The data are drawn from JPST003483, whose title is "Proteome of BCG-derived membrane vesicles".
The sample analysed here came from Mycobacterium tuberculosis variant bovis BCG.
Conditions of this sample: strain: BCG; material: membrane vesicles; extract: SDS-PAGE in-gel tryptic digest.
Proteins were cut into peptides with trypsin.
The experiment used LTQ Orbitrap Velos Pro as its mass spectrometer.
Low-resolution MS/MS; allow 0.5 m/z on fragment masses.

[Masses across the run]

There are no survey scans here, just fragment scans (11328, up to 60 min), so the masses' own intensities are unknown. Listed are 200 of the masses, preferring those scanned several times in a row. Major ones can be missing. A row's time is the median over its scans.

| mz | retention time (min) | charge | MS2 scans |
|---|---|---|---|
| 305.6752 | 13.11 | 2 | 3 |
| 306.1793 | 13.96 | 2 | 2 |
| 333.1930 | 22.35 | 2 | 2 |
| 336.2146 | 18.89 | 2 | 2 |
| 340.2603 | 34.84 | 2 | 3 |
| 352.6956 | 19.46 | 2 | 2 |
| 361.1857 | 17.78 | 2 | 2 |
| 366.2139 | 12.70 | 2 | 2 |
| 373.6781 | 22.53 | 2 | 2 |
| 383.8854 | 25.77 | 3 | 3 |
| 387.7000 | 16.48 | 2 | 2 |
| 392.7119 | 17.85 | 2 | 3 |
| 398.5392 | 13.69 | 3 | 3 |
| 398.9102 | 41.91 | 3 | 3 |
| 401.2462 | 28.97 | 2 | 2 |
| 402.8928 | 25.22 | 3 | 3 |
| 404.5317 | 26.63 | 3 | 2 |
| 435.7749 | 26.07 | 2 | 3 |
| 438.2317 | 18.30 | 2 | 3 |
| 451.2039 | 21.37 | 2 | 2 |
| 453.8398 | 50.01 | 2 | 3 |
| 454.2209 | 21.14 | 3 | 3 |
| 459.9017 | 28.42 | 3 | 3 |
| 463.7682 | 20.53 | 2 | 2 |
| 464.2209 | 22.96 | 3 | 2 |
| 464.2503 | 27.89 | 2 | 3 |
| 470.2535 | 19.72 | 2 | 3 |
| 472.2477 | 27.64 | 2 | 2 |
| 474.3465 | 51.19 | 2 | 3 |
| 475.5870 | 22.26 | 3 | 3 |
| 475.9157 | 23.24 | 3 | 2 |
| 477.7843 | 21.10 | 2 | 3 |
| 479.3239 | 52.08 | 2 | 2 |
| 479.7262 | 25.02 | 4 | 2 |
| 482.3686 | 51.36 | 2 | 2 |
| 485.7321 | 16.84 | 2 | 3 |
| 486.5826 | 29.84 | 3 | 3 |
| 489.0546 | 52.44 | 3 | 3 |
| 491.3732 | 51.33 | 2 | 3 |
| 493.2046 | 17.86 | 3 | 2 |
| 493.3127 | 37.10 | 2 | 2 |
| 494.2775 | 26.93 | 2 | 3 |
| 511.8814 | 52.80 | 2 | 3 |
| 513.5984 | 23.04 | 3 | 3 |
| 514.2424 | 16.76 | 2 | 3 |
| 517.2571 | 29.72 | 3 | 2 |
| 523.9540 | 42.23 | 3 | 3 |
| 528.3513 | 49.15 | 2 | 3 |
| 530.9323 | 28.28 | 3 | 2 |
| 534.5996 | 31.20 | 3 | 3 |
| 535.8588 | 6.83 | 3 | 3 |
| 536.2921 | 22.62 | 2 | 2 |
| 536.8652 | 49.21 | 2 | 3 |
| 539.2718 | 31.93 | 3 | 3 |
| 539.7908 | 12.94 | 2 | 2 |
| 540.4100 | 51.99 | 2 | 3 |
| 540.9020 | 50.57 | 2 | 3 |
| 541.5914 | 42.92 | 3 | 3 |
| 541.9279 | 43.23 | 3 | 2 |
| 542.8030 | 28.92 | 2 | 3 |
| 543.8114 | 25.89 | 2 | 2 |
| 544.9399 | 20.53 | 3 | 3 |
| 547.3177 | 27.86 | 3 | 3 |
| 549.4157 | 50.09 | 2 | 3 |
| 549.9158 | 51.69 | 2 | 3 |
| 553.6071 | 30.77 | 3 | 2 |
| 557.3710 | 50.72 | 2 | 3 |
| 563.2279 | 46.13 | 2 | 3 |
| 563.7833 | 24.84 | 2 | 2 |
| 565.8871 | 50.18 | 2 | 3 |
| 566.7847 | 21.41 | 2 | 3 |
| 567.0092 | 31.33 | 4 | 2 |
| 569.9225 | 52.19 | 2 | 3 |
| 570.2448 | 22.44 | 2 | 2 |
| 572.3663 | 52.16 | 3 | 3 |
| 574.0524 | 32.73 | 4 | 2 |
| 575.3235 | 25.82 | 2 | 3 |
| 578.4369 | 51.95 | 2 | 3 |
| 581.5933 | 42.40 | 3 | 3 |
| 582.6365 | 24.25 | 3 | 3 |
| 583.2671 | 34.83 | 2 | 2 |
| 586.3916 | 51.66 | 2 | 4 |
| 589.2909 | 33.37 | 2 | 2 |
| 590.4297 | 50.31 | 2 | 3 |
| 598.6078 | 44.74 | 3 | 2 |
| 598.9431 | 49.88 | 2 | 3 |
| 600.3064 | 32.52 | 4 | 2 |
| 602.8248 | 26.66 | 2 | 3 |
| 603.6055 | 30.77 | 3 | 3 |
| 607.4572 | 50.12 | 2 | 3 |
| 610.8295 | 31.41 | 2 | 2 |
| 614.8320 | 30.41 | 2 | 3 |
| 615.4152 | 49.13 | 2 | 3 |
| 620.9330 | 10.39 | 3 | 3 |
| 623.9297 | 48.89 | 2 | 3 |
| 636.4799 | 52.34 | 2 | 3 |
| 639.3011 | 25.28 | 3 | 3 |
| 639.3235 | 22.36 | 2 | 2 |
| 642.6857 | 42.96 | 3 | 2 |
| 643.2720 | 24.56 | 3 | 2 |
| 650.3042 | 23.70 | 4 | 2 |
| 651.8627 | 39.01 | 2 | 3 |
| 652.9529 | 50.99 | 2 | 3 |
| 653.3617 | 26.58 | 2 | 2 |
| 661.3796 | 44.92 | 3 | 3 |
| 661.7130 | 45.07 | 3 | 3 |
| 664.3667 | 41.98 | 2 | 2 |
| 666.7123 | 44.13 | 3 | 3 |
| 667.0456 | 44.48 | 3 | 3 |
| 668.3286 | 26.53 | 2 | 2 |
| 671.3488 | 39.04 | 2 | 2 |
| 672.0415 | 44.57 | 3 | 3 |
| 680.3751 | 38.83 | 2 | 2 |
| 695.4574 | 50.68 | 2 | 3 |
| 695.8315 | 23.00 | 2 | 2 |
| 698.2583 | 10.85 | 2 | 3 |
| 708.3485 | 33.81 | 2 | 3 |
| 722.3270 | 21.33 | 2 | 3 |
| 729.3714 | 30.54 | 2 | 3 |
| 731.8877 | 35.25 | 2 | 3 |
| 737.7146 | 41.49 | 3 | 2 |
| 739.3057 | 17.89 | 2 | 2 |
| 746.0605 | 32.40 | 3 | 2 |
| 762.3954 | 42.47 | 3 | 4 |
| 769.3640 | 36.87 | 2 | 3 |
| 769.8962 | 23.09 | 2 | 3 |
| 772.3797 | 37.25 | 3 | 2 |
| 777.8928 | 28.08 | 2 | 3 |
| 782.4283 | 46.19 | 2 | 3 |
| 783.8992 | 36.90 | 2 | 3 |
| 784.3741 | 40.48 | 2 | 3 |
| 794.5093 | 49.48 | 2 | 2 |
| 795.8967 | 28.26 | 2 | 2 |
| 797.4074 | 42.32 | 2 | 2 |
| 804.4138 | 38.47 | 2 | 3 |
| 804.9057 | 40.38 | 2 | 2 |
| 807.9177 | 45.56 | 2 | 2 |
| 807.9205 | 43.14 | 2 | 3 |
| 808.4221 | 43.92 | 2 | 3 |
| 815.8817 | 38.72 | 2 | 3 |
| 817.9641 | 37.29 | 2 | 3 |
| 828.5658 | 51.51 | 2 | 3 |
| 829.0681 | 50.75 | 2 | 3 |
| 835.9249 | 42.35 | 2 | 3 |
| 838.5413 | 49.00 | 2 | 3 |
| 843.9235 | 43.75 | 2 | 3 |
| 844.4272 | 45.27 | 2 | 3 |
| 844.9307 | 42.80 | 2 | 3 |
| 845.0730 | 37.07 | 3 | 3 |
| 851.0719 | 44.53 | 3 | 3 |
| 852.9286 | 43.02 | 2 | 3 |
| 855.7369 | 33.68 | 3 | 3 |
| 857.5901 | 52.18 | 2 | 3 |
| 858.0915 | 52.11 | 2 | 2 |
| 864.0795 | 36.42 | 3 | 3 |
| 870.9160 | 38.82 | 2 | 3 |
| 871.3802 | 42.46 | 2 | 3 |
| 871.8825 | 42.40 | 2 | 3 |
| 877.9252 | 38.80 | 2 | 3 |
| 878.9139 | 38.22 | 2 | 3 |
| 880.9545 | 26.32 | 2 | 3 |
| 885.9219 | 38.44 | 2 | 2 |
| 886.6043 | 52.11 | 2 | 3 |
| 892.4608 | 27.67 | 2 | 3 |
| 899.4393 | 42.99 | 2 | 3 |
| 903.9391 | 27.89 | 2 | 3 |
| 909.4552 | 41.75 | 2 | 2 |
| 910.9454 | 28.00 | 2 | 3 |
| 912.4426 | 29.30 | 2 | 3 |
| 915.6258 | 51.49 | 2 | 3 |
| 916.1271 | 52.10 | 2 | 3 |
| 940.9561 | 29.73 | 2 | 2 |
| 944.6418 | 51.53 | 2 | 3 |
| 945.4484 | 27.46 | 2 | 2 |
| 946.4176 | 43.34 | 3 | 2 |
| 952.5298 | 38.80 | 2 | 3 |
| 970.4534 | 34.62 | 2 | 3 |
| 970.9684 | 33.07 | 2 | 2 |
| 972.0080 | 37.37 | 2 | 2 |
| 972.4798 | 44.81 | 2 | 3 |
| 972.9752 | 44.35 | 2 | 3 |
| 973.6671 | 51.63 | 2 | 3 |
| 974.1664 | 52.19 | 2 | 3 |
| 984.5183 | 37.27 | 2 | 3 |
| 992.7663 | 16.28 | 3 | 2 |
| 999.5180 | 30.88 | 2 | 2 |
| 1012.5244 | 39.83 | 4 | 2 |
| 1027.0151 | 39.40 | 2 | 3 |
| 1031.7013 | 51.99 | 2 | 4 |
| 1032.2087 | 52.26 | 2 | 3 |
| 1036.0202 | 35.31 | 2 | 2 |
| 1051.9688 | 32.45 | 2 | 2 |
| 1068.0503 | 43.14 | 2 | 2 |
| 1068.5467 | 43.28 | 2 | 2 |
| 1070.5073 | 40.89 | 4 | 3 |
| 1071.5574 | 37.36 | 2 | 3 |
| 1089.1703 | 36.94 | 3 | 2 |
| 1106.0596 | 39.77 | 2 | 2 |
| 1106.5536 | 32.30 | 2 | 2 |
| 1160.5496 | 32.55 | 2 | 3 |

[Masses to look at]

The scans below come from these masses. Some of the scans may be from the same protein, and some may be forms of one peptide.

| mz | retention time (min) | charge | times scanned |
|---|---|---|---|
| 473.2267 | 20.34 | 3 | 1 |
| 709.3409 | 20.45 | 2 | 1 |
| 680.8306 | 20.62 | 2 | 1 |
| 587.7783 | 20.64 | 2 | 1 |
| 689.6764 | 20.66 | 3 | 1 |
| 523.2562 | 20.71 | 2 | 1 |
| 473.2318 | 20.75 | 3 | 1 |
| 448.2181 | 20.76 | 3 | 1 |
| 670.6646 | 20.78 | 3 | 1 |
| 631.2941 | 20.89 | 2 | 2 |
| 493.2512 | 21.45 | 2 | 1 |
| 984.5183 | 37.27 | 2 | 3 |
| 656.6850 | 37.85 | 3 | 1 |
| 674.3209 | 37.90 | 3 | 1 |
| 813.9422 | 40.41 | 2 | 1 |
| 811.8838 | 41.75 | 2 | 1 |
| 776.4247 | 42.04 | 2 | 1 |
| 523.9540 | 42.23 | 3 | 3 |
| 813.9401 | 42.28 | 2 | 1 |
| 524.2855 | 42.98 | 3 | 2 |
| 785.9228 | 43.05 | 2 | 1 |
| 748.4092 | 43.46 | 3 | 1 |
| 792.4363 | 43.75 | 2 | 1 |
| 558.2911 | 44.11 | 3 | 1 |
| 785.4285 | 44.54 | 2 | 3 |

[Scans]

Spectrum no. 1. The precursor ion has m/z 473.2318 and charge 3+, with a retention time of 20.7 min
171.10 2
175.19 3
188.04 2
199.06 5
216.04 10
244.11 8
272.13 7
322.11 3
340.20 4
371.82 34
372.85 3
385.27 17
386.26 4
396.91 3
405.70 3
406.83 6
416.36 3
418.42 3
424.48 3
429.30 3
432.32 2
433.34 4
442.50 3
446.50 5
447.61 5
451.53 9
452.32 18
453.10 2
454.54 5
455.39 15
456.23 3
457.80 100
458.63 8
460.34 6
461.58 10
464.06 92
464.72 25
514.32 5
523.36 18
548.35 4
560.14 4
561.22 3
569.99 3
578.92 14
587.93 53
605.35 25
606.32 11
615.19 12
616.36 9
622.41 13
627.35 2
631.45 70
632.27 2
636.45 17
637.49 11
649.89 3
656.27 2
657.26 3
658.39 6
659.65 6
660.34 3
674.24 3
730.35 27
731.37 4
Annotated peaks: 175.19 y1 +R | 385.27 y3 +PI | 548.35 y4 +Y | 605.35 y5 +G | 371.82 y6(2+) +H | 523.36 y9(2+) +TSD | 587.93 y10(2+) +E | 631.45 y11(2+) +S | 244.11 b2 +(cam)-VS | 578.92 y10-H2O(2+) | 216.04 a2 | 622.41 b11(2+) or y11-H2O(2+) | 386.26 y3 isotope | 606.32 y5 isotope
Assignment: (cam)-VSETSDHGYPIR (confidence 0.70)

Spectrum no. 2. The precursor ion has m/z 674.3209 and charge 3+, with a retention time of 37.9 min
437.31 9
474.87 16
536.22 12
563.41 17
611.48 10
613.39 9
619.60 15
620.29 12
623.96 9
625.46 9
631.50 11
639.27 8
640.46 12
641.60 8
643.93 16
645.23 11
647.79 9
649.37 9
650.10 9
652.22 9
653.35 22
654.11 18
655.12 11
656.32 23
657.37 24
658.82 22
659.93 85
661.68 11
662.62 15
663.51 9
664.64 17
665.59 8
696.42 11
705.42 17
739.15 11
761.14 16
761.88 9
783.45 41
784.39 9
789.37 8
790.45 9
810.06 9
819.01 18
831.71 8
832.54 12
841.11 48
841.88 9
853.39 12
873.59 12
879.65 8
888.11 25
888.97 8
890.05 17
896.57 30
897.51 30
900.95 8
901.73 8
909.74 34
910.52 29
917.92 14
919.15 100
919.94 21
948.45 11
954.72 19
Annotated peaks: 625.46 y5 | 696.42 y6 +A | 783.45 y7 +S | 896.57 y8 +L | 841.11 y15(2+) | 919.15 y17(2+) +GV | 954.72 y18(2+) +A | 563.41 b11(2+) | 645.23 b7-H2O | 784.39 y7 isotope
Assignment: LAGVDGPYSVLLSADVYTK with an iron(III) ion in place of three protons (+52.911 Da) (unlocalised) (confidence 0.90)

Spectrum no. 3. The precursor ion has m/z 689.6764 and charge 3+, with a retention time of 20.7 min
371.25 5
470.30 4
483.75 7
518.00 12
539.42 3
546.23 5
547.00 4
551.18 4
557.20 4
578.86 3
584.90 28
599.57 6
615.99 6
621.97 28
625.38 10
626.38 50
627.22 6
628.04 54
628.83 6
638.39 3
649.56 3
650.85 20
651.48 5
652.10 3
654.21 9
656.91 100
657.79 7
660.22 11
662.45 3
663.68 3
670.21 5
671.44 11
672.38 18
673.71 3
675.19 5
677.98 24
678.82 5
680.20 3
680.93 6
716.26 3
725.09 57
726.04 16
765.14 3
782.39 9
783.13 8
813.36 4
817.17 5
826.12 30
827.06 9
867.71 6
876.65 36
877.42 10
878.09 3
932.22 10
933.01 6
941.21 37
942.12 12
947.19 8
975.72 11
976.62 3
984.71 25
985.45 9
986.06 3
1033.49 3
Annotated peaks: 539.42 y4 | 518.00 y8(2+) | 599.57 y9(2+) +Y | 628.04 y10(2+) +G | 725.09 y11(2+) +H(cam) | 782.39 y12(2+) +D | 826.12 y13(2+) +S | 876.65 y14(2+) +T | 584.90 y14(3+) | 941.21 y15(2+) +E | 984.71 y16(2+) +S | 656.91 y16(3+) | 813.36 b7 | 1033.49 b9 +GY | 947.19 b16(2+)
Assignment: VSETSDH(cam)GYPIREHLNR (confidence 0.75)

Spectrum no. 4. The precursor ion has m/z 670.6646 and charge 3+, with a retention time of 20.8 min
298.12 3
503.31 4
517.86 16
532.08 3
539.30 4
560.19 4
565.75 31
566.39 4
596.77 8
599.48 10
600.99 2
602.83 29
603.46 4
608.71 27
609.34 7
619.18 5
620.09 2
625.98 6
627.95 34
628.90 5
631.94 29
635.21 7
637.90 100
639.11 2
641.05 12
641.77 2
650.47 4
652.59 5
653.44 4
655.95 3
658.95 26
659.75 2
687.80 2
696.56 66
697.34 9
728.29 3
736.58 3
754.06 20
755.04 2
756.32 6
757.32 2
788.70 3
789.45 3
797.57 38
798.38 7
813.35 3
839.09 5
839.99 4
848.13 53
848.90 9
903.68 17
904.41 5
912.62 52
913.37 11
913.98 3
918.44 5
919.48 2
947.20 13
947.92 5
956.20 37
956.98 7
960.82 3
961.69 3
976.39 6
Annotated peaks: 539.30 y4 | 517.86 y8(2+) | 599.48 y9(2+) +Y | 627.95 y10(2+) +G | 696.56 y11(2+) +H | 754.06 y12(2+) +D | 797.57 y13(2+) +S | 848.13 y14(2+) +T | 565.75 y14(3+) | 912.62 y15(2+) +E | 608.71 y15(3+) | 956.20 y16(2+) +S | 637.90 y16(3+) | 756.32 b7 | 813.35 b8 +G | 976.39 b9 +Y | 736.58 b13(2+) | 918.44 b16(2+) +HLN | 903.68 y15-H2O(2+) | 602.83 y15-H2O(3+) | 947.20 y16-H2O(2+) | 298.12 b3-H2O | 757.32 b7 isotope
Assignment: VSETSDHGYPIREHLNR (confidence 0.99)

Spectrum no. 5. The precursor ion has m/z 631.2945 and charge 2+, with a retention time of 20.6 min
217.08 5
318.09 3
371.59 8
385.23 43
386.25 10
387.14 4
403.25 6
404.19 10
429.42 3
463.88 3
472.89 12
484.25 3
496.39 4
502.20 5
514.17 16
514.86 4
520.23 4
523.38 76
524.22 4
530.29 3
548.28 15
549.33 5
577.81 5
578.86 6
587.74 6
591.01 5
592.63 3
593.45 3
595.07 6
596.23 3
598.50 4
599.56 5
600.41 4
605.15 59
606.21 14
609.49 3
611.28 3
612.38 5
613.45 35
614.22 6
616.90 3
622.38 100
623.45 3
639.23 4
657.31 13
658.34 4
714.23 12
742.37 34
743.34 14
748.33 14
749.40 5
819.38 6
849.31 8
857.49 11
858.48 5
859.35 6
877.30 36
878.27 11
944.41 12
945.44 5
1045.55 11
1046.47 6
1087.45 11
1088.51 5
Annotated peaks: 385.23 y3 +PIR | 548.28 y4 +Y | 605.15 y5 +G | 742.37 y6 +H | 857.49 y7 +D | 944.41 y8 +S | 472.89 y8(2+) | 1045.55 y9 +T | 523.38 y9(2+) | 587.74 y10(2+) +E | 217.08 b2 +SE | 318.09 b3 +T | 520.23 b5 +SD | 657.31 b6 +H | 714.23 b7 +G | 877.30 b8 +Y | 1087.45 b10 +PI | 530.29 y4-H2O | 502.20 b5-H2O | 639.23 b6-H2O | 859.35 b8-H2O | 849.31 a8 | 622.38 p-H2O(2+) | 386.25 y3 isotope | 549.33 y4 isotope | 606.21 y5 isotope | 658.34 b6 isotope | 743.34 y6 isotope | 858.48 y7 isotope | 878.27 b8 isotope | 945.44 y8 isotope | 1046.47 y9 isotope | 1088.51 b10 isotope
Assignment: SETSDHGYPIR (confidence 0.99)

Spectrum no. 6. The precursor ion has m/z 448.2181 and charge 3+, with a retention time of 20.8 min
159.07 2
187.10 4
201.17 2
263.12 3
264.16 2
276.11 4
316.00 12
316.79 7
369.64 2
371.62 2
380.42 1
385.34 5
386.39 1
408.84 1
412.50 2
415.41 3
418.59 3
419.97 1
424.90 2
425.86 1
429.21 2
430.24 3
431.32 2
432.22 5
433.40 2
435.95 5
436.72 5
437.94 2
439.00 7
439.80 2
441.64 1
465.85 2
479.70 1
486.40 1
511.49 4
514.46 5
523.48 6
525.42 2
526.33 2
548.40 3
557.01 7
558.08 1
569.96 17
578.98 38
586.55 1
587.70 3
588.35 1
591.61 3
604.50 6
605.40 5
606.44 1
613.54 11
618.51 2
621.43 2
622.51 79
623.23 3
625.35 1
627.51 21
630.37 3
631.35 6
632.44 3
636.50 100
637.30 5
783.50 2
Annotated peaks: 385.34 y3 +PIR | 548.40 y4 +Y | 429.21 y7(2+) +DHG | 514.46 y9(2+) +T(-h2o)S | 578.98 y10(2+) +E | 622.51 y11(2+) +S | 187.10 b2 +VS | 569.96 y10-H2O(2+) | 613.54 y11-H2O(2+) | 386.39 y3 isotope
Assignment: VSET(-h2o)SDHGYPIR (confidence 0.45) / VSETS(-h2o)DHGYPIR (confidence 0.20) / VSETSD(-h2o)HGYPIR (confidence 0.15) / VSE(-h2o)TSDHGYPIR (confidence 0.05)

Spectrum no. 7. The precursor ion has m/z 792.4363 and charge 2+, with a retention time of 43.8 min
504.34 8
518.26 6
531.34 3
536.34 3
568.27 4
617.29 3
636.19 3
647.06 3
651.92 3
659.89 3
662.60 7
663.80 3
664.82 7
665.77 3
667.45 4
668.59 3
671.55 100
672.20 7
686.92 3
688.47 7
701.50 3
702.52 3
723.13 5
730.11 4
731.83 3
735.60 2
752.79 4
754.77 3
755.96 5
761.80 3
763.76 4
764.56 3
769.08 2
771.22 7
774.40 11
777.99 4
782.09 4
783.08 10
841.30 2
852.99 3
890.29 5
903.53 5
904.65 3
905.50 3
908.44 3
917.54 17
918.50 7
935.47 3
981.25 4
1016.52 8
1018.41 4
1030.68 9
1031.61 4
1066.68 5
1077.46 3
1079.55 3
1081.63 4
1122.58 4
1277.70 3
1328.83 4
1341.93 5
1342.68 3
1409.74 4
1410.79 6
Annotated peaks: 702.52 y6 | 917.54 y8 +SQ | 1030.68 y9 +I | 671.55 y12(2+) +PDV | 667.45 b6 | 1066.68 b10 | 1409.74 b13 +SE(me)L | 536.34 b5-H2O | 935.47 b9-H2O | 783.08 p-H2O(2+) | 918.50 y8 isotope | 1031.61 y9 isotope
Assignment: EIPDVISQALSE(me)LR (confidence 0.85)

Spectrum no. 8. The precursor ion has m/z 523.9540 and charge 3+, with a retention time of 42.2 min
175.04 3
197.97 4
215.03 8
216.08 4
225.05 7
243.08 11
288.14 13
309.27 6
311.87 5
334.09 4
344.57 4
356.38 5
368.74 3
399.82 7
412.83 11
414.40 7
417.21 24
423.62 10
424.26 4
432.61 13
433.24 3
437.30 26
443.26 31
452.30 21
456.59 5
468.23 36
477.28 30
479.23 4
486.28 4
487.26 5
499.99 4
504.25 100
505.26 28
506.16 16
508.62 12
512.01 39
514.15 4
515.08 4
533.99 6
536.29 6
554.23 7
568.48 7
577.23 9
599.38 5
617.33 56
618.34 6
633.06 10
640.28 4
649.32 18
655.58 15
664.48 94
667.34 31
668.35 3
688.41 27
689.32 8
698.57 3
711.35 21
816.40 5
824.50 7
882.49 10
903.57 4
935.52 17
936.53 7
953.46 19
Relative to scan 7, the neutral mass is about 14.02 Da lighter. Shared peaks include that scan's b6. Shifted by that mass, divided by the ion's charge: scan 7's y6 to 688.41, y8 to 903.57, y12(2+) to 664.48.
Annotated peaks: 175.04 y1 +R | 288.14 y2 +L | 417.21 y3 +E | 504.25 y4 +S | 617.33 y5 +L | 309.27 y5(2+) | 688.41 y6 +A | 816.40 y7 +Q | 903.57 y8 +S | 452.30 y8(2+) | 508.62 y9(2+) +I | 664.48 y12(2+) +PDV | 243.08 b2 +EI | 554.23 b5 +PDV | 667.34 b6 +I | 882.49 b8 +SQ | 953.46 b9 +A | 477.28 b9(2+) | 577.23 b11(2+) +LS | 486.28 y4-H2O | 487.26 y4-NH3 | 599.38 y5-H2O | 443.26 y8-H2O(2+) | 225.05 b2-H2O | 536.29 b5-H2O | 649.32 b6-H2O | 432.61 b8-H2O(2+) | 935.52 b9-H2O | 468.23 b9-H2O(2+) | 633.06 b12-H2O(2+) | 215.03 a2 | 505.26 y4 isotope | 618.34 y5 isotope | 668.35 b6 isotope | 936.53 b9-H2O isotope
Assignment: EIPDVISQALSELR (confidence 0.99)

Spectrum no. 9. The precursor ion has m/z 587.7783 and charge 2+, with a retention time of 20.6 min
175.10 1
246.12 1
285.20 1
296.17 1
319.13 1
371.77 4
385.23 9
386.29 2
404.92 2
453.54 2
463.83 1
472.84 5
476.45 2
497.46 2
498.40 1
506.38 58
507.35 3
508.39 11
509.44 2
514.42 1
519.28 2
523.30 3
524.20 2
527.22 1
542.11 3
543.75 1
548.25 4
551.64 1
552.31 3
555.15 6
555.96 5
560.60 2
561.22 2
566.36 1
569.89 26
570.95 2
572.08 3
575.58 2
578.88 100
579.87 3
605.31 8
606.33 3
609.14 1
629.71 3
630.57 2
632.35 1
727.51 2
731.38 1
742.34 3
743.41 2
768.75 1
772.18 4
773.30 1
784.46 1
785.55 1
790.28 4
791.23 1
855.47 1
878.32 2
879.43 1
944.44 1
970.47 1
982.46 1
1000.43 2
Against scan 5, this peptide measures about 87.03 Da lighter. Shared peaks include scan 5's y3, y4, y5, y6, y8(2+) and y9(2+). Moved by the same mass: scan 5's b8 to 790.28 (b7 here).
Annotated peaks: 385.23 y3 +PIR | 548.25 y4 +Y | 605.31 y5 +G | 742.34 y6 +H | 371.77 y6(2+) | 472.84 y8(2+) +SD | 523.30 y9(2+) +T | 790.28 b7 | 552.31 b5-H2O | 772.18 b7-H2O | 542.11 a5 | 578.88 p-H2O(2+) | 386.29 y3 isotope | 606.33 y5 isotope | 743.41 y6 isotope | 773.30 b7-H2O isotope | 791.23 b7 isotope
Assignment: ETSDHGYPIR (confidence 0.99)

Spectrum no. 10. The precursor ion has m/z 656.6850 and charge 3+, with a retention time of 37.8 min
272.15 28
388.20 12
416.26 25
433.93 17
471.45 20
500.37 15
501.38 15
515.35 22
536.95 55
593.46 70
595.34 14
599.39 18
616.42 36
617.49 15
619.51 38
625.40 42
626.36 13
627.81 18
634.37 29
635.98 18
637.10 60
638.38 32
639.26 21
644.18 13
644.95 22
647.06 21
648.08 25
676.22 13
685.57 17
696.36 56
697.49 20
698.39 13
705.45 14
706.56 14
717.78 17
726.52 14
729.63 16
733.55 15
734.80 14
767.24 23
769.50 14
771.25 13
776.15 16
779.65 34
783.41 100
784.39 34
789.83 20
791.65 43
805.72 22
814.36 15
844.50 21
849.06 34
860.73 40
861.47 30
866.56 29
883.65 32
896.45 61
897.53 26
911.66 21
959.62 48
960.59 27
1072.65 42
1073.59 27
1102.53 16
Against scan 2, this peptide measures about 52.91 Da lighter. Shared peaks include that scan's y5, y6, y7 and y8. Moved by the same mass, divided by the ion's charge: that scan's b11(2+) to 536.95, y15(2+) to 814.36.
Annotated peaks: 625.40 y5 | 696.36 y6 +A | 783.41 y7 +S | 896.45 y8 +L | 814.36 y15(2+) | 959.62 b10 | 1072.65 b11 +L | 536.95 b11(2+) | 593.46 b12(2+) +L | 637.10 b13(2+) +S | 779.65 b16(2+) +ADV | 911.66 b18(2+) +YT | 471.45 b10-H2O(2+) | 860.73 b9 or b17(2+) | 626.36 y5 isotope | 697.49 y6 isotope | 784.39 y7 isotope | 897.53 y8 isotope | 960.59 b10 isotope | 1073.59 b11 isotope
Assignment: LAGVDGPYSVLLSADVYTK (confidence 0.90)

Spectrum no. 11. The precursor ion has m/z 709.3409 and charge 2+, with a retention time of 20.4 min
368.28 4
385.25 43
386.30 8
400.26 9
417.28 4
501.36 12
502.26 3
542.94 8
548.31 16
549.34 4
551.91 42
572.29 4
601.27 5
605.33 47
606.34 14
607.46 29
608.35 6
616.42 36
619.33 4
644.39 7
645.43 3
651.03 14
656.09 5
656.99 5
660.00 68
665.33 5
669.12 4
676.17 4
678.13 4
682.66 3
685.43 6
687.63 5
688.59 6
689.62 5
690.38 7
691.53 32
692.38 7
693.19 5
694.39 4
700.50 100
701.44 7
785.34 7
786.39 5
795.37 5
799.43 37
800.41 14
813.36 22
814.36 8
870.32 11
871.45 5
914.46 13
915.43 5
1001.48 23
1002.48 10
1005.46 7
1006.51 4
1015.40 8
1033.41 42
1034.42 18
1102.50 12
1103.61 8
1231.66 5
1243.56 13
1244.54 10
Compared with scan 5, the neutral mass is about 156.09 Da heavier. Recurring here: that scan's y3, y4 and y5. Shifted by that mass: that scan's b6 to 813.36 (b7 here), b7 to 870.32 (b8 here), b8 to 1033.41 (b9 here), b10 to 1243.56 (b11 here).
Annotated peaks: 385.25 y3 +PIR | 548.31 y4 +Y | 605.33 y5 +G | 799.43 y6 +H(cam) | 400.26 y6(2+) | 914.46 y7 +D | 1001.48 y8 +S | 501.36 y8(2+) | 1102.50 y9 +T | 551.91 y9(2+) | 1231.66 y10 +E | 616.42 y10(2+) | 660.00 y11(2+) +S | 417.28 b4 | 619.33 b6 +SD | 813.36 b7 +H(cam) | 870.32 b8 +G | 1033.41 b9 +Y | 1243.56 b11 +PI | 368.28 y3-NH3 | 607.46 y10-H2O(2+) | 651.03 y11-H2O(2+) | 601.27 b6-H2O | 795.37 b7-H2O | 1015.40 b9-H2O | 785.34 a7 | 1005.46 a9 | 700.50 p-H2O(2+) | 386.30 y3 isotope | 549.34 y4 isotope | 606.34 y5 isotope | 800.41 y6 isotope | 814.36 b7 isotope | 871.45 b8 isotope | 915.43 y7 isotope | 1002.48 y8 isotope | 1034.42 b9 isotope | 1103.61 y9 isotope | 1244.54 b11 isotope
Assignment: VSETSDH(cam)GYPIR (confidence 0.75)

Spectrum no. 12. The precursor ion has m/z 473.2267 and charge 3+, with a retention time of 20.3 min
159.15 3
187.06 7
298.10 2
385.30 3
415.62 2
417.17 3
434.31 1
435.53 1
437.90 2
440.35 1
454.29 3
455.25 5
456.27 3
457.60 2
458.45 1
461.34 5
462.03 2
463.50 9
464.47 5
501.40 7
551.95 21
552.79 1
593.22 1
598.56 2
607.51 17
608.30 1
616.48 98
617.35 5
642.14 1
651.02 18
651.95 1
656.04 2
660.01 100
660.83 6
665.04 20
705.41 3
Compared with scan 4, the neutral mass is about 592.31 Da lighter. Shifted by that mass, divided by the ion's charge: scan 4's y12(2+) to 457.60 (y7(2+) here), y13(2+) to 501.40 (y8(2+) here), y14(2+) to 551.95 (y9(2+) here), y15(2+) to 616.48 (y10(2+) here), y16(2+) to 660.01 (y11(2+) here).
Annotated peaks: 385.30 y3 +PIR | 457.60 y7(2+) | 501.40 y8(2+) +S | 551.95 y9(2+) +T | 616.48 y10(2+) +E | 660.01 y11(2+) +S | 187.06 b2 +VS | 417.17 b4 +ET | 607.51 y10-H2O(2+) | 651.02 y11-H2O(2+) | 298.10 b3-H2O | 159.15 a2
Assignment: VSETSDH(cam)GYPIR (confidence 0.65) / VSETSD(cam)HGYPIR (confidence 0.10)

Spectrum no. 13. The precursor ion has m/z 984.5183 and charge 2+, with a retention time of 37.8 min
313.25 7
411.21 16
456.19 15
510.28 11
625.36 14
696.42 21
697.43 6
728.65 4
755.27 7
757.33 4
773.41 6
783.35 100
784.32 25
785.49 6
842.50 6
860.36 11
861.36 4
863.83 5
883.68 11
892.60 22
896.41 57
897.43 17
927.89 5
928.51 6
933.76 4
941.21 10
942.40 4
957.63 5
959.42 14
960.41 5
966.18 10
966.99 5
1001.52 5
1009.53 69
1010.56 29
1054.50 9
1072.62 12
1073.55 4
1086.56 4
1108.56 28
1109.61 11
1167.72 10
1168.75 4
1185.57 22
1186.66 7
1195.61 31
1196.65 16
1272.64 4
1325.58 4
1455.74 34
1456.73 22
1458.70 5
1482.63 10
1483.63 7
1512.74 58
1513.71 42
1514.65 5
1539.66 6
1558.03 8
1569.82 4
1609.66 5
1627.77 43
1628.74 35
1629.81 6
Same neutral mass as scan 10, at another charge and at about the same time. Shared peaks include that scan's b10, b11, y5, y6, y7 and y8.
Annotated peaks: 411.21 y3 +YTK | 510.28 y4 +V | 625.36 y5 +D | 696.42 y6 +A | 783.35 y7 +S | 896.41 y8 +L | 1009.53 y9 +L | 1108.56 y10 +V | 1195.61 y11 +S | 1455.74 y13 +PY | 1512.74 y14 +G | 1627.77 y15 +D | 863.83 y16(2+) +V | 892.60 y17(2+) +G | 927.89 y18(2+) +A | 456.19 b5 | 773.41 b8 +GPY | 860.36 b9 +S | 959.42 b10 +V | 1072.62 b11 +L | 1185.57 b12 +L | 1272.64 b13 +S | 1458.70 b15 +AD | 755.27 b8-H2O | 842.50 b9-H2O | 1054.50 b11-H2O | 1167.72 b12-H2O | 1325.58 b14-H2O | 1539.66 b16-H2O | 313.25 a4 | 697.43 y6 isotope | 784.32 y7 isotope | 861.36 b9 isotope | 897.43 y8 isotope | 960.41 b10 isotope | 1010.56 y9 isotope | 1073.55 b11 isotope | 1109.61 y10 isotope | 1168.75 b12-H2O isotope | 1186.66 b12 isotope | 1196.65 y11 isotope | 1456.73 y13 isotope | 1513.71 y14 isotope | 1628.74 y15 isotope
Assignment: LAGVDGPYSVLLSADVYTK (confidence 0.99)

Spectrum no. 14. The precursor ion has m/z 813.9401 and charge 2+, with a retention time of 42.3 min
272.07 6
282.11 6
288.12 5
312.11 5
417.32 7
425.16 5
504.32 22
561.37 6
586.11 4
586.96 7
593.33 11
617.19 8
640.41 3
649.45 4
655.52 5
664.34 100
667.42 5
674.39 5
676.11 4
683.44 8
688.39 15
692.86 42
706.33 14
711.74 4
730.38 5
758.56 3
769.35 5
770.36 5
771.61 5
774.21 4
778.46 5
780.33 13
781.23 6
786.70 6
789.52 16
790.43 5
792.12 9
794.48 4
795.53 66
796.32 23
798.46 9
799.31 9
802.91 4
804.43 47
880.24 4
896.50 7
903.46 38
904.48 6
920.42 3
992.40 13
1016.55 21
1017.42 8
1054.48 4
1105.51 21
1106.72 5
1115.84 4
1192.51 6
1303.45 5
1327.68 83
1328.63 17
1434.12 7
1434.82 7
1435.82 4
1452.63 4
Annotated peaks: 288.12 y2 +LR | 417.32 y3 +E | 504.32 y4 +S | 617.19 y5 +L | 688.39 y6 +A | 903.46 y8 +SQ | 1016.55 y9 +I | 1327.68 y12 +PDV | 664.34 y12(2+) | 1452.63 b13 | 798.46 y7-H2O | 799.31 y7-NH3 | 282.11 b2-H2O | 593.33 b5-H2O | 706.33 b6-H2O | 992.40 b9-H2O | 1105.51 b10-H2O | 1192.51 b11-H2O | 1434.82 b13-H2O | 272.07 a2 | 904.48 y8 isotope | 1017.42 y9 isotope | 1328.63 y12 isotope
Assignment: (cam)-EIPDVISQALSELR (confidence 0.35) / E(cam)IPDVISQALSELR (confidence 0.30)

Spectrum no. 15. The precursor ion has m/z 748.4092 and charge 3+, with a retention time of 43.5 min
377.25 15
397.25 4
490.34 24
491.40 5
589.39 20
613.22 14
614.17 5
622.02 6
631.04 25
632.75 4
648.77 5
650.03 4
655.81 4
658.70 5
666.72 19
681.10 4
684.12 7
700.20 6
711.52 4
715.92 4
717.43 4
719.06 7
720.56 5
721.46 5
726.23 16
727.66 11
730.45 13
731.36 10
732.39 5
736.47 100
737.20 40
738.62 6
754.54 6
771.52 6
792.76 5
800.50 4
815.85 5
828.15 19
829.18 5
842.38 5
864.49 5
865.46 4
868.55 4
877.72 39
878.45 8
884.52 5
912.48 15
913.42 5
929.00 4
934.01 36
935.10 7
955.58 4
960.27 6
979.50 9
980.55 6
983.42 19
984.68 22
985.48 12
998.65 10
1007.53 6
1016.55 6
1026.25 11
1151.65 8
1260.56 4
Annotated peaks: 377.25 y3 +TTR | 490.34 y4 +L | 589.39 y5 +V | 736.47 y6 +F | 864.49 y8 +GA | 979.50 y9 +D | 631.04 y12(2+) +PAI | 666.72 y13(2+) +A | 613.22 b6 | 912.48 b8 +IW | 983.42 b9 +A | 1151.65 b11 +PA | 719.06 b14(2+) +IDG | 754.54 b15(2+) +A | 828.15 b16(2+) +F | 877.72 b17(2+) +V | 934.01 b18(2+) +L | 984.68 b19(2+) +T | 1026.25 b20-H2O(2+) | 884.52 a8 | 955.58 a9 | 491.40 y4 isotope | 614.17 b6 isotope | 913.42 b8 isotope | 980.55 y9 isotope
Assignment: LVDGDIIWAPAIDGAFVLTTR (confidence 0.99)

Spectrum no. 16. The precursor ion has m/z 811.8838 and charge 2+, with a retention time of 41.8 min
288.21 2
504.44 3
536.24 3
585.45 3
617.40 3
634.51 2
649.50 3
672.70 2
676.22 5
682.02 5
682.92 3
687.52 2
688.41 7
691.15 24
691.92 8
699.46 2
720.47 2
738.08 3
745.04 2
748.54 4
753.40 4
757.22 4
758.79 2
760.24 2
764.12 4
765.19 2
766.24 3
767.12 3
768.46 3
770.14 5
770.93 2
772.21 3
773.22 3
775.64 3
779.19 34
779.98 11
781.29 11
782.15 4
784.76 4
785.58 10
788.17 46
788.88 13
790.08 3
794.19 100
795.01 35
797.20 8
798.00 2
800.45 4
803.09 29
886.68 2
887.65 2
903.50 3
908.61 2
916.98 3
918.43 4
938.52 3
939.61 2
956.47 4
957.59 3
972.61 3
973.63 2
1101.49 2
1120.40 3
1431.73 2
Annotated peaks: 288.21 y2 +LR | 504.44 y4 +SE | 617.40 y5 +L | 688.41 y6 +A | 903.50 y8 +SQ | 691.15 y12(2+) | 918.43 b8-NH3 | 1101.49 b10-H2O | 1431.73 b13-NH3 | 803.09 p-H2O(2+)
Assignment: EIPDVISQALSELR plus an iron(III) ion in place of three protons (+52.911 Da), site not determined (confidence 0.40)

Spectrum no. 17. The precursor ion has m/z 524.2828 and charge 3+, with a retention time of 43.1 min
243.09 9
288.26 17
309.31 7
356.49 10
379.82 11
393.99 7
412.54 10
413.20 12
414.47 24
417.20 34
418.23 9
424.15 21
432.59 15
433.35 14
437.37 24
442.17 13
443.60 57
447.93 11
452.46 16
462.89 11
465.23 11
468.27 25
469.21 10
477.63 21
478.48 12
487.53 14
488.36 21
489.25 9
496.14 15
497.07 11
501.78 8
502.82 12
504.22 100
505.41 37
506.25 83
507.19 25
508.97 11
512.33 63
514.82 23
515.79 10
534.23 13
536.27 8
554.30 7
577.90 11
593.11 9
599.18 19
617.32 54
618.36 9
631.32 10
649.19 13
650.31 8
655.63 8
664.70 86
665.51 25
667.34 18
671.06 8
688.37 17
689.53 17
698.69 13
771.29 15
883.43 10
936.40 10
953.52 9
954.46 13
Against scan 8, this peptide measures about 0.99 Da heavier. The peaks in common include that scan's b9(2+), y2, y3, y4, y5, y5(2+), y6 and y12(2+).
Annotated peaks: 288.26 y2 +LR | 417.20 y3 +E | 504.22 y4 +S | 617.32 y5 +L | 309.31 y5(2+) | 688.37 y6 +A | 664.70 y12(2+) | 243.09 b2 +EI | 554.30 b5 +PDV | 667.34 b6 +I | 883.43 b8 +SQ(deam) | 442.17 b8(2+) | 954.46 b9 +A | 477.63 b9(2+) | 534.23 b10(2+) +L | 577.90 b11(2+) +S | 536.27 b5-H2O | 936.40 b9-H2O | 418.23 y3 isotope | 505.41 y4 isotope | 618.36 y5 isotope
Assignment: EIPDVISQ(deam)ALSELR (confidence 0.95)

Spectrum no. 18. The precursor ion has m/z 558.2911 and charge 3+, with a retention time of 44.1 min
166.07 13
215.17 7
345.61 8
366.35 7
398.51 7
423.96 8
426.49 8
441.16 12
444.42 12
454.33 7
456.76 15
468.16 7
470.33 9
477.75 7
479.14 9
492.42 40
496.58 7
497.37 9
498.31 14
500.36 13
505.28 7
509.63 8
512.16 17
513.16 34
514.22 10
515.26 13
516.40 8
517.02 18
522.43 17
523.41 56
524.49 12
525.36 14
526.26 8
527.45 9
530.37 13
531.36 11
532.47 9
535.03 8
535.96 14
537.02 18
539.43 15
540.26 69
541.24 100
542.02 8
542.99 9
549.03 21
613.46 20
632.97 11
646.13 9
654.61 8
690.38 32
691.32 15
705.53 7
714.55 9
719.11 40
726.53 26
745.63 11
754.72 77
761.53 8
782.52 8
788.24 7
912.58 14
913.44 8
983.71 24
Relative to scan 15, this peptide measures about 570.35 Da lighter. Recurring here: that scan's b6, b8, b9, b14(2+) and b15(2+). Moved by the same mass: that scan's y6 to 166.07 (y1 here).
Annotated peaks: 166.07 y1 +F | 522.43 y5 | 690.38 y7 +PA | 761.53 y8 +A | 500.36 b5 | 613.46 b6 +I | 726.53 b7 +I | 912.58 b8 +W | 456.76 b8(2+) | 983.71 b9 +A | 492.42 b9(2+) | 541.24 b10(2+) +P | 632.97 b12(2+) +AI | 719.11 b14(2+) +DG | 754.72 b15(2+) +A | 745.63 b15-H2O(2+) | 691.32 y7 isotope | 913.44 b8 isotope
Assignment: LVDGDIIWAPAIDGAF (confidence 0.90)

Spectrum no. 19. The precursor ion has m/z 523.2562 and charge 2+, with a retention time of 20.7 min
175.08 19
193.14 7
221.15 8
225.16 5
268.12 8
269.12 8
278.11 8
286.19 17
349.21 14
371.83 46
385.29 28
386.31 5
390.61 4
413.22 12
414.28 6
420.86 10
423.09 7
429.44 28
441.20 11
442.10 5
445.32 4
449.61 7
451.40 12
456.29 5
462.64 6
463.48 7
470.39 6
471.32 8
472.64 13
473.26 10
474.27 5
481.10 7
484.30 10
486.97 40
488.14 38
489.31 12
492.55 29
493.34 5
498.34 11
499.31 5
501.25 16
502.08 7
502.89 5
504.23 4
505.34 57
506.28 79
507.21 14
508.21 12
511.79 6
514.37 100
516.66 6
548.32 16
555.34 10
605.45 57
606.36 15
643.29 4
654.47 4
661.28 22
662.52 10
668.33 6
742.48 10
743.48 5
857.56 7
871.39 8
Against scan 9, the neutral mass is about 129.04 Da lighter. The peaks in common include that scan's y3, y4, y5, y6 and y6(2+). Moved by the same mass: that scan's b7 to 661.28 (b6 here).
Annotated peaks: 175.08 y1 +R | 385.29 y3 +PI | 548.32 y4 +Y | 605.45 y5 +G | 742.48 y6 +H | 371.83 y6(2+) | 857.56 y7 +D | 429.44 y7(2+) | 441.20 b4 | 221.15 b4(2+) | 498.34 b5 +G | 661.28 b6 +Y | 871.39 b8 +PI | 286.19 b3-H2O | 423.09 b4-H2O | 643.29 b6-H2O | 413.22 a4 | 514.37 p-H2O(2+) | 386.31 y3 isotope | 606.36 y5 isotope | 743.48 y6 isotope
Assignment: TSDHGYPIR (confidence 0.99)

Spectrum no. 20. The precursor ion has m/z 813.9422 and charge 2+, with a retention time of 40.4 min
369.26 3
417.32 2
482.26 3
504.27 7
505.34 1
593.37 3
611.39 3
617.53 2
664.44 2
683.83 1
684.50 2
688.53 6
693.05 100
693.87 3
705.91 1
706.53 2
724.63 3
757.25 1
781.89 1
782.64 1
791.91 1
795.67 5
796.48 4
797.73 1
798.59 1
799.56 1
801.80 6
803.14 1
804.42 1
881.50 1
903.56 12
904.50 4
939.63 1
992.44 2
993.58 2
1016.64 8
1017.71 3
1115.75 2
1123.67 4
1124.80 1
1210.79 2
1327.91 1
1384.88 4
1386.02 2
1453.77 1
Annotated peaks: 417.32 y3 +ELR | 504.27 y4 +S | 688.53 y6 +AL | 903.56 y8 +SQ | 1016.64 y9 +I | 1115.75 y10 +V | 611.39 b5 | 724.63 b6 +I | 1123.67 b10 | 593.37 b5-H2O | 706.53 b6-H2O | 992.44 b9-H2O | 369.26 a3 | 505.34 y4 isotope | 904.50 y8 isotope | 1017.71 y9 isotope | 1124.80 b10 isotope
Assignment: (cam)-EIPDVISQALSELR (confidence 0.45) / EIPD(cam)VISQALSELR (confidence 0.25)

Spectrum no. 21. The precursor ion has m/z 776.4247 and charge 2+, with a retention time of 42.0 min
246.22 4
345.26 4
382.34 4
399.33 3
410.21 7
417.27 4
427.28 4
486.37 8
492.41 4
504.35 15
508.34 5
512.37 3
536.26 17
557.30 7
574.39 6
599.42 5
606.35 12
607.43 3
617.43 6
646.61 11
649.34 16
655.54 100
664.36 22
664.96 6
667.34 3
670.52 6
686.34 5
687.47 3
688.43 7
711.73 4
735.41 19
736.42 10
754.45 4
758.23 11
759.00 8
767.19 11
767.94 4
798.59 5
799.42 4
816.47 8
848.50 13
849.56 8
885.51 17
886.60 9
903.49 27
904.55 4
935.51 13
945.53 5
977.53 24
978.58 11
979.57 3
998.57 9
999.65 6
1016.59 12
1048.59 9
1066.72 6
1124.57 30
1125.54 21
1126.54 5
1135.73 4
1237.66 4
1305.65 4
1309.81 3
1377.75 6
Relative to scan 8, the neutral mass is about 18.01 Da lighter. The peaks in common include that scan's y3, y4, y5, y6, y7 and y8. Moved by the same mass, divided by the ion's charge: scan 8's b5 to 536.26, b6 to 649.34, b9 to 935.51, y12(2+) to 655.54.
Annotated peaks: 417.27 y3 +ELR | 504.35 y4 +S | 617.43 y5 +L | 688.43 y6 +A | 816.47 y7 +Q | 903.49 y8 +S | 1016.59 y9 +I | 1309.81 y12 +PD(-h2o)V | 655.54 y12(2+) | 536.26 b5 | 649.34 b6 +I | 736.42 b7 +S | 935.51 b9 +QA | 1048.59 b10 +L | 1135.73 b11 +S | 1377.75 b13 +EL | 399.33 y3-H2O | 486.37 y4-H2O | 599.42 y5-H2O | 798.59 y7-H2O | 885.51 y8-H2O | 998.57 y9-H2O | 646.61 y12-H2O(2+) | 508.34 a5 | 767.19 p-H2O(2+) | 886.60 y8-H2O isotope | 904.55 y8 isotope
Assignment: EIPD(-h2o)VISQALSELR (confidence 0.80)

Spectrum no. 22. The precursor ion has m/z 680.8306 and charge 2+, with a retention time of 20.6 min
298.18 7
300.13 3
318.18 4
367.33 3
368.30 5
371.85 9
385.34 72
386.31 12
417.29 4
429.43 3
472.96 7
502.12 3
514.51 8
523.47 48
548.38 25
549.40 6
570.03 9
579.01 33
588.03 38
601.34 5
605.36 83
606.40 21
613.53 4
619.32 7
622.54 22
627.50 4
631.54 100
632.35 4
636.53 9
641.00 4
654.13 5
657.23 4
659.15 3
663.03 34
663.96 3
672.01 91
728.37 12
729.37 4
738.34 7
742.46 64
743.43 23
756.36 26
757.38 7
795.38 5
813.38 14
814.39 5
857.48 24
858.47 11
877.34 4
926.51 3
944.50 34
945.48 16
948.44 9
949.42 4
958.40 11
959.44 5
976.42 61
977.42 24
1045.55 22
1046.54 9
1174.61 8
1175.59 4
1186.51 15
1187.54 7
Compared with scan 5, this peptide measures about 99.07 Da heavier. Shared peaks include that scan's y5, y6, y7, y8, y8(2+), y9, y9(2+) and y10(2+). Shifted by that mass: that scan's b3 to 417.29 (b4 here), b5 to 619.32 (b6 here), b6 to 756.36 (b7 here), b7 to 813.38 (b8 here), b8 to 976.42 (b9 here).
Annotated peaks: 385.34 y3 +PIR | 548.38 y4 +Y | 605.36 y5 +G | 742.46 y6 +H | 371.85 y6(2+) | 857.48 y7 +D | 429.43 y7(2+) | 944.50 y8 +S | 472.96 y8(2+) | 1045.55 y9 +T | 523.47 y9(2+) | 1174.61 y10 +E | 588.03 y10(2+) | 631.54 y11(2+) +S | 417.29 b4 | 619.32 b6 +SD | 756.36 b7 +H | 813.38 b8 +G | 976.42 b9 +Y | 1186.51 b11 +PI | 367.33 y3-H2O | 368.30 y3-NH3 | 926.51 y8-H2O | 579.01 y10-H2O(2+) | 622.54 y11-H2O(2+) | 298.18 b3-H2O | 601.34 b6-H2O | 738.34 b7-H2O | 795.38 b8-H2O | 958.40 b9-H2O | 728.37 a7 | 948.44 a9 | 672.01 p-H2O(2+) | 386.31 y3 isotope | 549.40 y4 isotope | 606.40 y5 isotope | 743.43 y6 isotope | 757.38 b7 isotope | 814.39 b8 isotope | 858.47 y7 isotope | 945.48 y8 isotope | 977.42 b9 isotope | 1046.54 y9 isotope | 1175.59 y10 isotope | 1187.54 b11 isotope
Assignment: VSETSDHGYPIR (confidence 0.99)

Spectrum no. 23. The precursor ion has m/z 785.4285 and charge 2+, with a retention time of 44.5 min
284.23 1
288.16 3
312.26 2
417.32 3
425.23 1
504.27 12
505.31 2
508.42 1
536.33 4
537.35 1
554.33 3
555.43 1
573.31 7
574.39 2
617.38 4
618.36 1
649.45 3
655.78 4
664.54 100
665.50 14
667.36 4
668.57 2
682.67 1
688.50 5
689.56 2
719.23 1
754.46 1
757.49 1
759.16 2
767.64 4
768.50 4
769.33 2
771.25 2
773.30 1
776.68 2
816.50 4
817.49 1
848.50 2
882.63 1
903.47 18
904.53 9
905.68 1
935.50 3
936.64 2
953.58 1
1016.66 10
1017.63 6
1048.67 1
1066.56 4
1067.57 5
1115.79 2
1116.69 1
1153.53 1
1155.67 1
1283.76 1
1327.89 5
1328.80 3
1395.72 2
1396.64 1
The same neutral mass as scan 8, in a different charge state, but 2 min later. Recurring here: scan 8's y2, y3, y4, y5, y6, y7, y8 and y12(2+).
Annotated peaks: 288.16 y2 +LR | 417.32 y3 +E | 504.27 y4 +S | 617.38 y5 +L | 688.50 y6 +A | 816.50 y7 +Q | 903.47 y8 +S | 1016.66 y9 +I | 1327.89 y12 +PDV | 664.54 y12(2+) | 554.33 b5 | 667.36 b6 +I | 754.46 b7 +S | 1066.56 b10 +QAL | 1395.72 b13 +SEL | 536.33 b5-H2O | 649.45 b6-H2O | 935.50 b9-H2O | 312.26 a3 | 505.31 y4 isotope | 537.35 b5-H2O isotope | 555.43 b5 isotope | 618.36 y5 isotope | 689.56 y6 isotope | 817.49 y7 isotope | 904.53 y8 isotope | 1017.63 y9 isotope | 1328.80 y12 isotope | 1396.64 b13 isotope
Assignment: EIPDVISQALSELR (confidence 0.99)

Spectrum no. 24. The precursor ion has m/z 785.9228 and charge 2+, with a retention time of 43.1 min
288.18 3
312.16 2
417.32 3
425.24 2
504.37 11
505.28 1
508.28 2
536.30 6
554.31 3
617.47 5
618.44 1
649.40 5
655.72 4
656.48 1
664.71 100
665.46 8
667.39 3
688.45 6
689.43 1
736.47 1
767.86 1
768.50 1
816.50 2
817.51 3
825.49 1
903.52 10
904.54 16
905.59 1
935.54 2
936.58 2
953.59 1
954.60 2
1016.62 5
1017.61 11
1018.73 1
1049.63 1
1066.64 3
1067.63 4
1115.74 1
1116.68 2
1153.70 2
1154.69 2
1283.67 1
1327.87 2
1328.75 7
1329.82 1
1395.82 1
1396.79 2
Same neutral mass as scan 17, in a different charge state and at about the same time. Shared peaks include scan 17's b5, b6, y2, y3, y4, y5, y6 and y12(2+).
Annotated peaks: 288.18 y2 +LR | 417.32 y3 +E | 504.37 y4 +S | 617.47 y5 +L | 688.45 y6 +A | 817.51 y7 +Q(deam) | 904.54 y8 +S | 1017.61 y9 +I | 1328.75 y12 +PDV | 664.71 y12(2+) | 554.31 b5 | 667.39 b6 +I | 1067.63 b10 | 1154.69 b11 +S | 1283.67 b12 +E | 1396.79 b13 +L | 536.30 b5-H2O | 649.40 b6-H2O | 736.47 b7-H2O | 1049.63 b10-H2O | 312.16 a3 | 505.28 y4 isotope | 618.44 y5 isotope | 689.43 y6 isotope | 905.59 y8 isotope | 1018.73 y9 isotope | 1329.82 y12 isotope
Assignment: EIPDVISQ(deam)ALSELR (confidence 0.90)

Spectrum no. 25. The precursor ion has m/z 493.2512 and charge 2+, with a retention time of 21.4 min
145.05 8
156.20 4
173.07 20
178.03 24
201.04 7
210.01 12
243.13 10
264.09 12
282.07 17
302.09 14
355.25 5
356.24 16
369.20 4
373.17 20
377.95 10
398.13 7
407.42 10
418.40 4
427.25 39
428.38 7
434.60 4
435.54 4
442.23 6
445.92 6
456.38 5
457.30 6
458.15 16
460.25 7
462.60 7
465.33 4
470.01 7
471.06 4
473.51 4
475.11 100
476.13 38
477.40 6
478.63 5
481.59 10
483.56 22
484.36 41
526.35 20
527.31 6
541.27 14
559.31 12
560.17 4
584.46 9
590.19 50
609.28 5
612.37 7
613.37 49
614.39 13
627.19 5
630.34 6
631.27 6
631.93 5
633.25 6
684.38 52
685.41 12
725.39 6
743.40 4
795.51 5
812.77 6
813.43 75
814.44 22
Annotated peaks: 156.20 y1 +H | 243.13 y2 +S | 356.24 y3 +L | 427.25 y4 +A | 526.35 y5 +V | 613.37 y6 +S | 684.38 y7 +A | 813.43 y8 +E | 407.42 y8(2+) | 173.07 b2 +TA | 302.09 b3 +E | 373.17 b4 +A | 460.25 b5 +S | 559.31 b6 +V | 630.34 b7 +A | 743.40 b8 +L | 795.51 y8-H2O | 355.25 b4-H2O | 442.23 b5-H2O | 541.27 b6-H2O | 612.37 b7-H2O | 725.39 b8-H2O | 145.05 a2 | 484.36 p-H2O(2+) | 428.38 y4 isotope | 527.31 y5 isotope | 560.17 b6 isotope | 614.39 y6 isotope | 685.41 y7 isotope | 814.44 y8 isotope
Assignment: TAEASVALSH (confidence 0.99)

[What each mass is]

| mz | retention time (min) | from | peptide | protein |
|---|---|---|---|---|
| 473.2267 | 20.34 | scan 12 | VSETSDH(cam)GYPIR (uncertain) | enc, if the peptide is right |
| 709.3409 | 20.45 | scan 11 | VSETSDH(cam)GYPIR (uncertain) | enc, if the peptide is right |
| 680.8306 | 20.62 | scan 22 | VSETSDHGYPIR | enc |
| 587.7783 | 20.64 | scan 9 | ETSDHGYPIR | enc |
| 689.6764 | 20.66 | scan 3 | VSETSDH(cam)GYPIREHLNR (uncertain) | enc, if the peptide is right |
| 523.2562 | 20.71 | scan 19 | TSDHGYPIR | enc |
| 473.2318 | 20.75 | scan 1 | (cam)-VSETSDHGYPIR (uncertain) | enc, if the peptide is right |
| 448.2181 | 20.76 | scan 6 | VSET(-h2o)SDHGYPIR (site uncertain) | enc |
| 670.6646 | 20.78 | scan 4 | VSETSDHGYPIREHLNR | enc |
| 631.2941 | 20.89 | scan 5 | SETSDHGYPIR | enc |
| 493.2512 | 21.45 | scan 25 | TAEASVALSH | enc |
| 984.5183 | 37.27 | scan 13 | LAGVDGPYSVLLSADVYTK | enc |
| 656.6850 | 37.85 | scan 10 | LAGVDGPYSVLLSADVYTK | enc |
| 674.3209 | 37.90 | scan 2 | LAGVDGPYSVLLSADVYTK, carrying an iron(III) ion in place of three protons (+52.911 Da) at an undetermined site | enc |
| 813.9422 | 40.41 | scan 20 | (cam)-EIPDVISQALSELR (only a guess) | enc, if the peptide is right |
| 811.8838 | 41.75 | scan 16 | EIPDVISQALSELR with an iron(III) ion in place of three protons (+52.911 Da) (unlocalised) (only a guess) | enc, if the peptide is right |
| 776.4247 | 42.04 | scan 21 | EIPD(-h2o)VISQALSELR (uncertain) | enc, if the peptide is right |
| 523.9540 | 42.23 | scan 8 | EIPDVISQALSELR | enc |
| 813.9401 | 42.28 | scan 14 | (cam)-EIPDVISQALSELR (only a guess) | enc, if the peptide is right |
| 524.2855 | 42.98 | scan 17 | EIPDVISQ(deam)ALSELR | enc |
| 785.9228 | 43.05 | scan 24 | EIPDVISQ(deam)ALSELR | enc |
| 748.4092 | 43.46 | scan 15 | LVDGDIIWAPAIDGAFVLTTR | enc |
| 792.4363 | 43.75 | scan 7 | EIPDVISQALSE(me)LR | enc |
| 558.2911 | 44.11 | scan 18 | LVDGDIIWAPAIDGAF | enc |
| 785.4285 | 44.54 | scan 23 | EIPDVISQALSELR | enc |

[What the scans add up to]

- Scans 2, 4, 5, 6, 7, 8, 9, 10, 13, 15, 17, 18, 19, 22, 23, 24 and 25: 10 peptides of Type 1 encapsulin shell protein (enc, I6WZG6). These scans cover residues 148-218 and 256-265 of its 265 residues. Scans 1, 3, 11, 12, 14, 16, 20 and 21 may belong here too.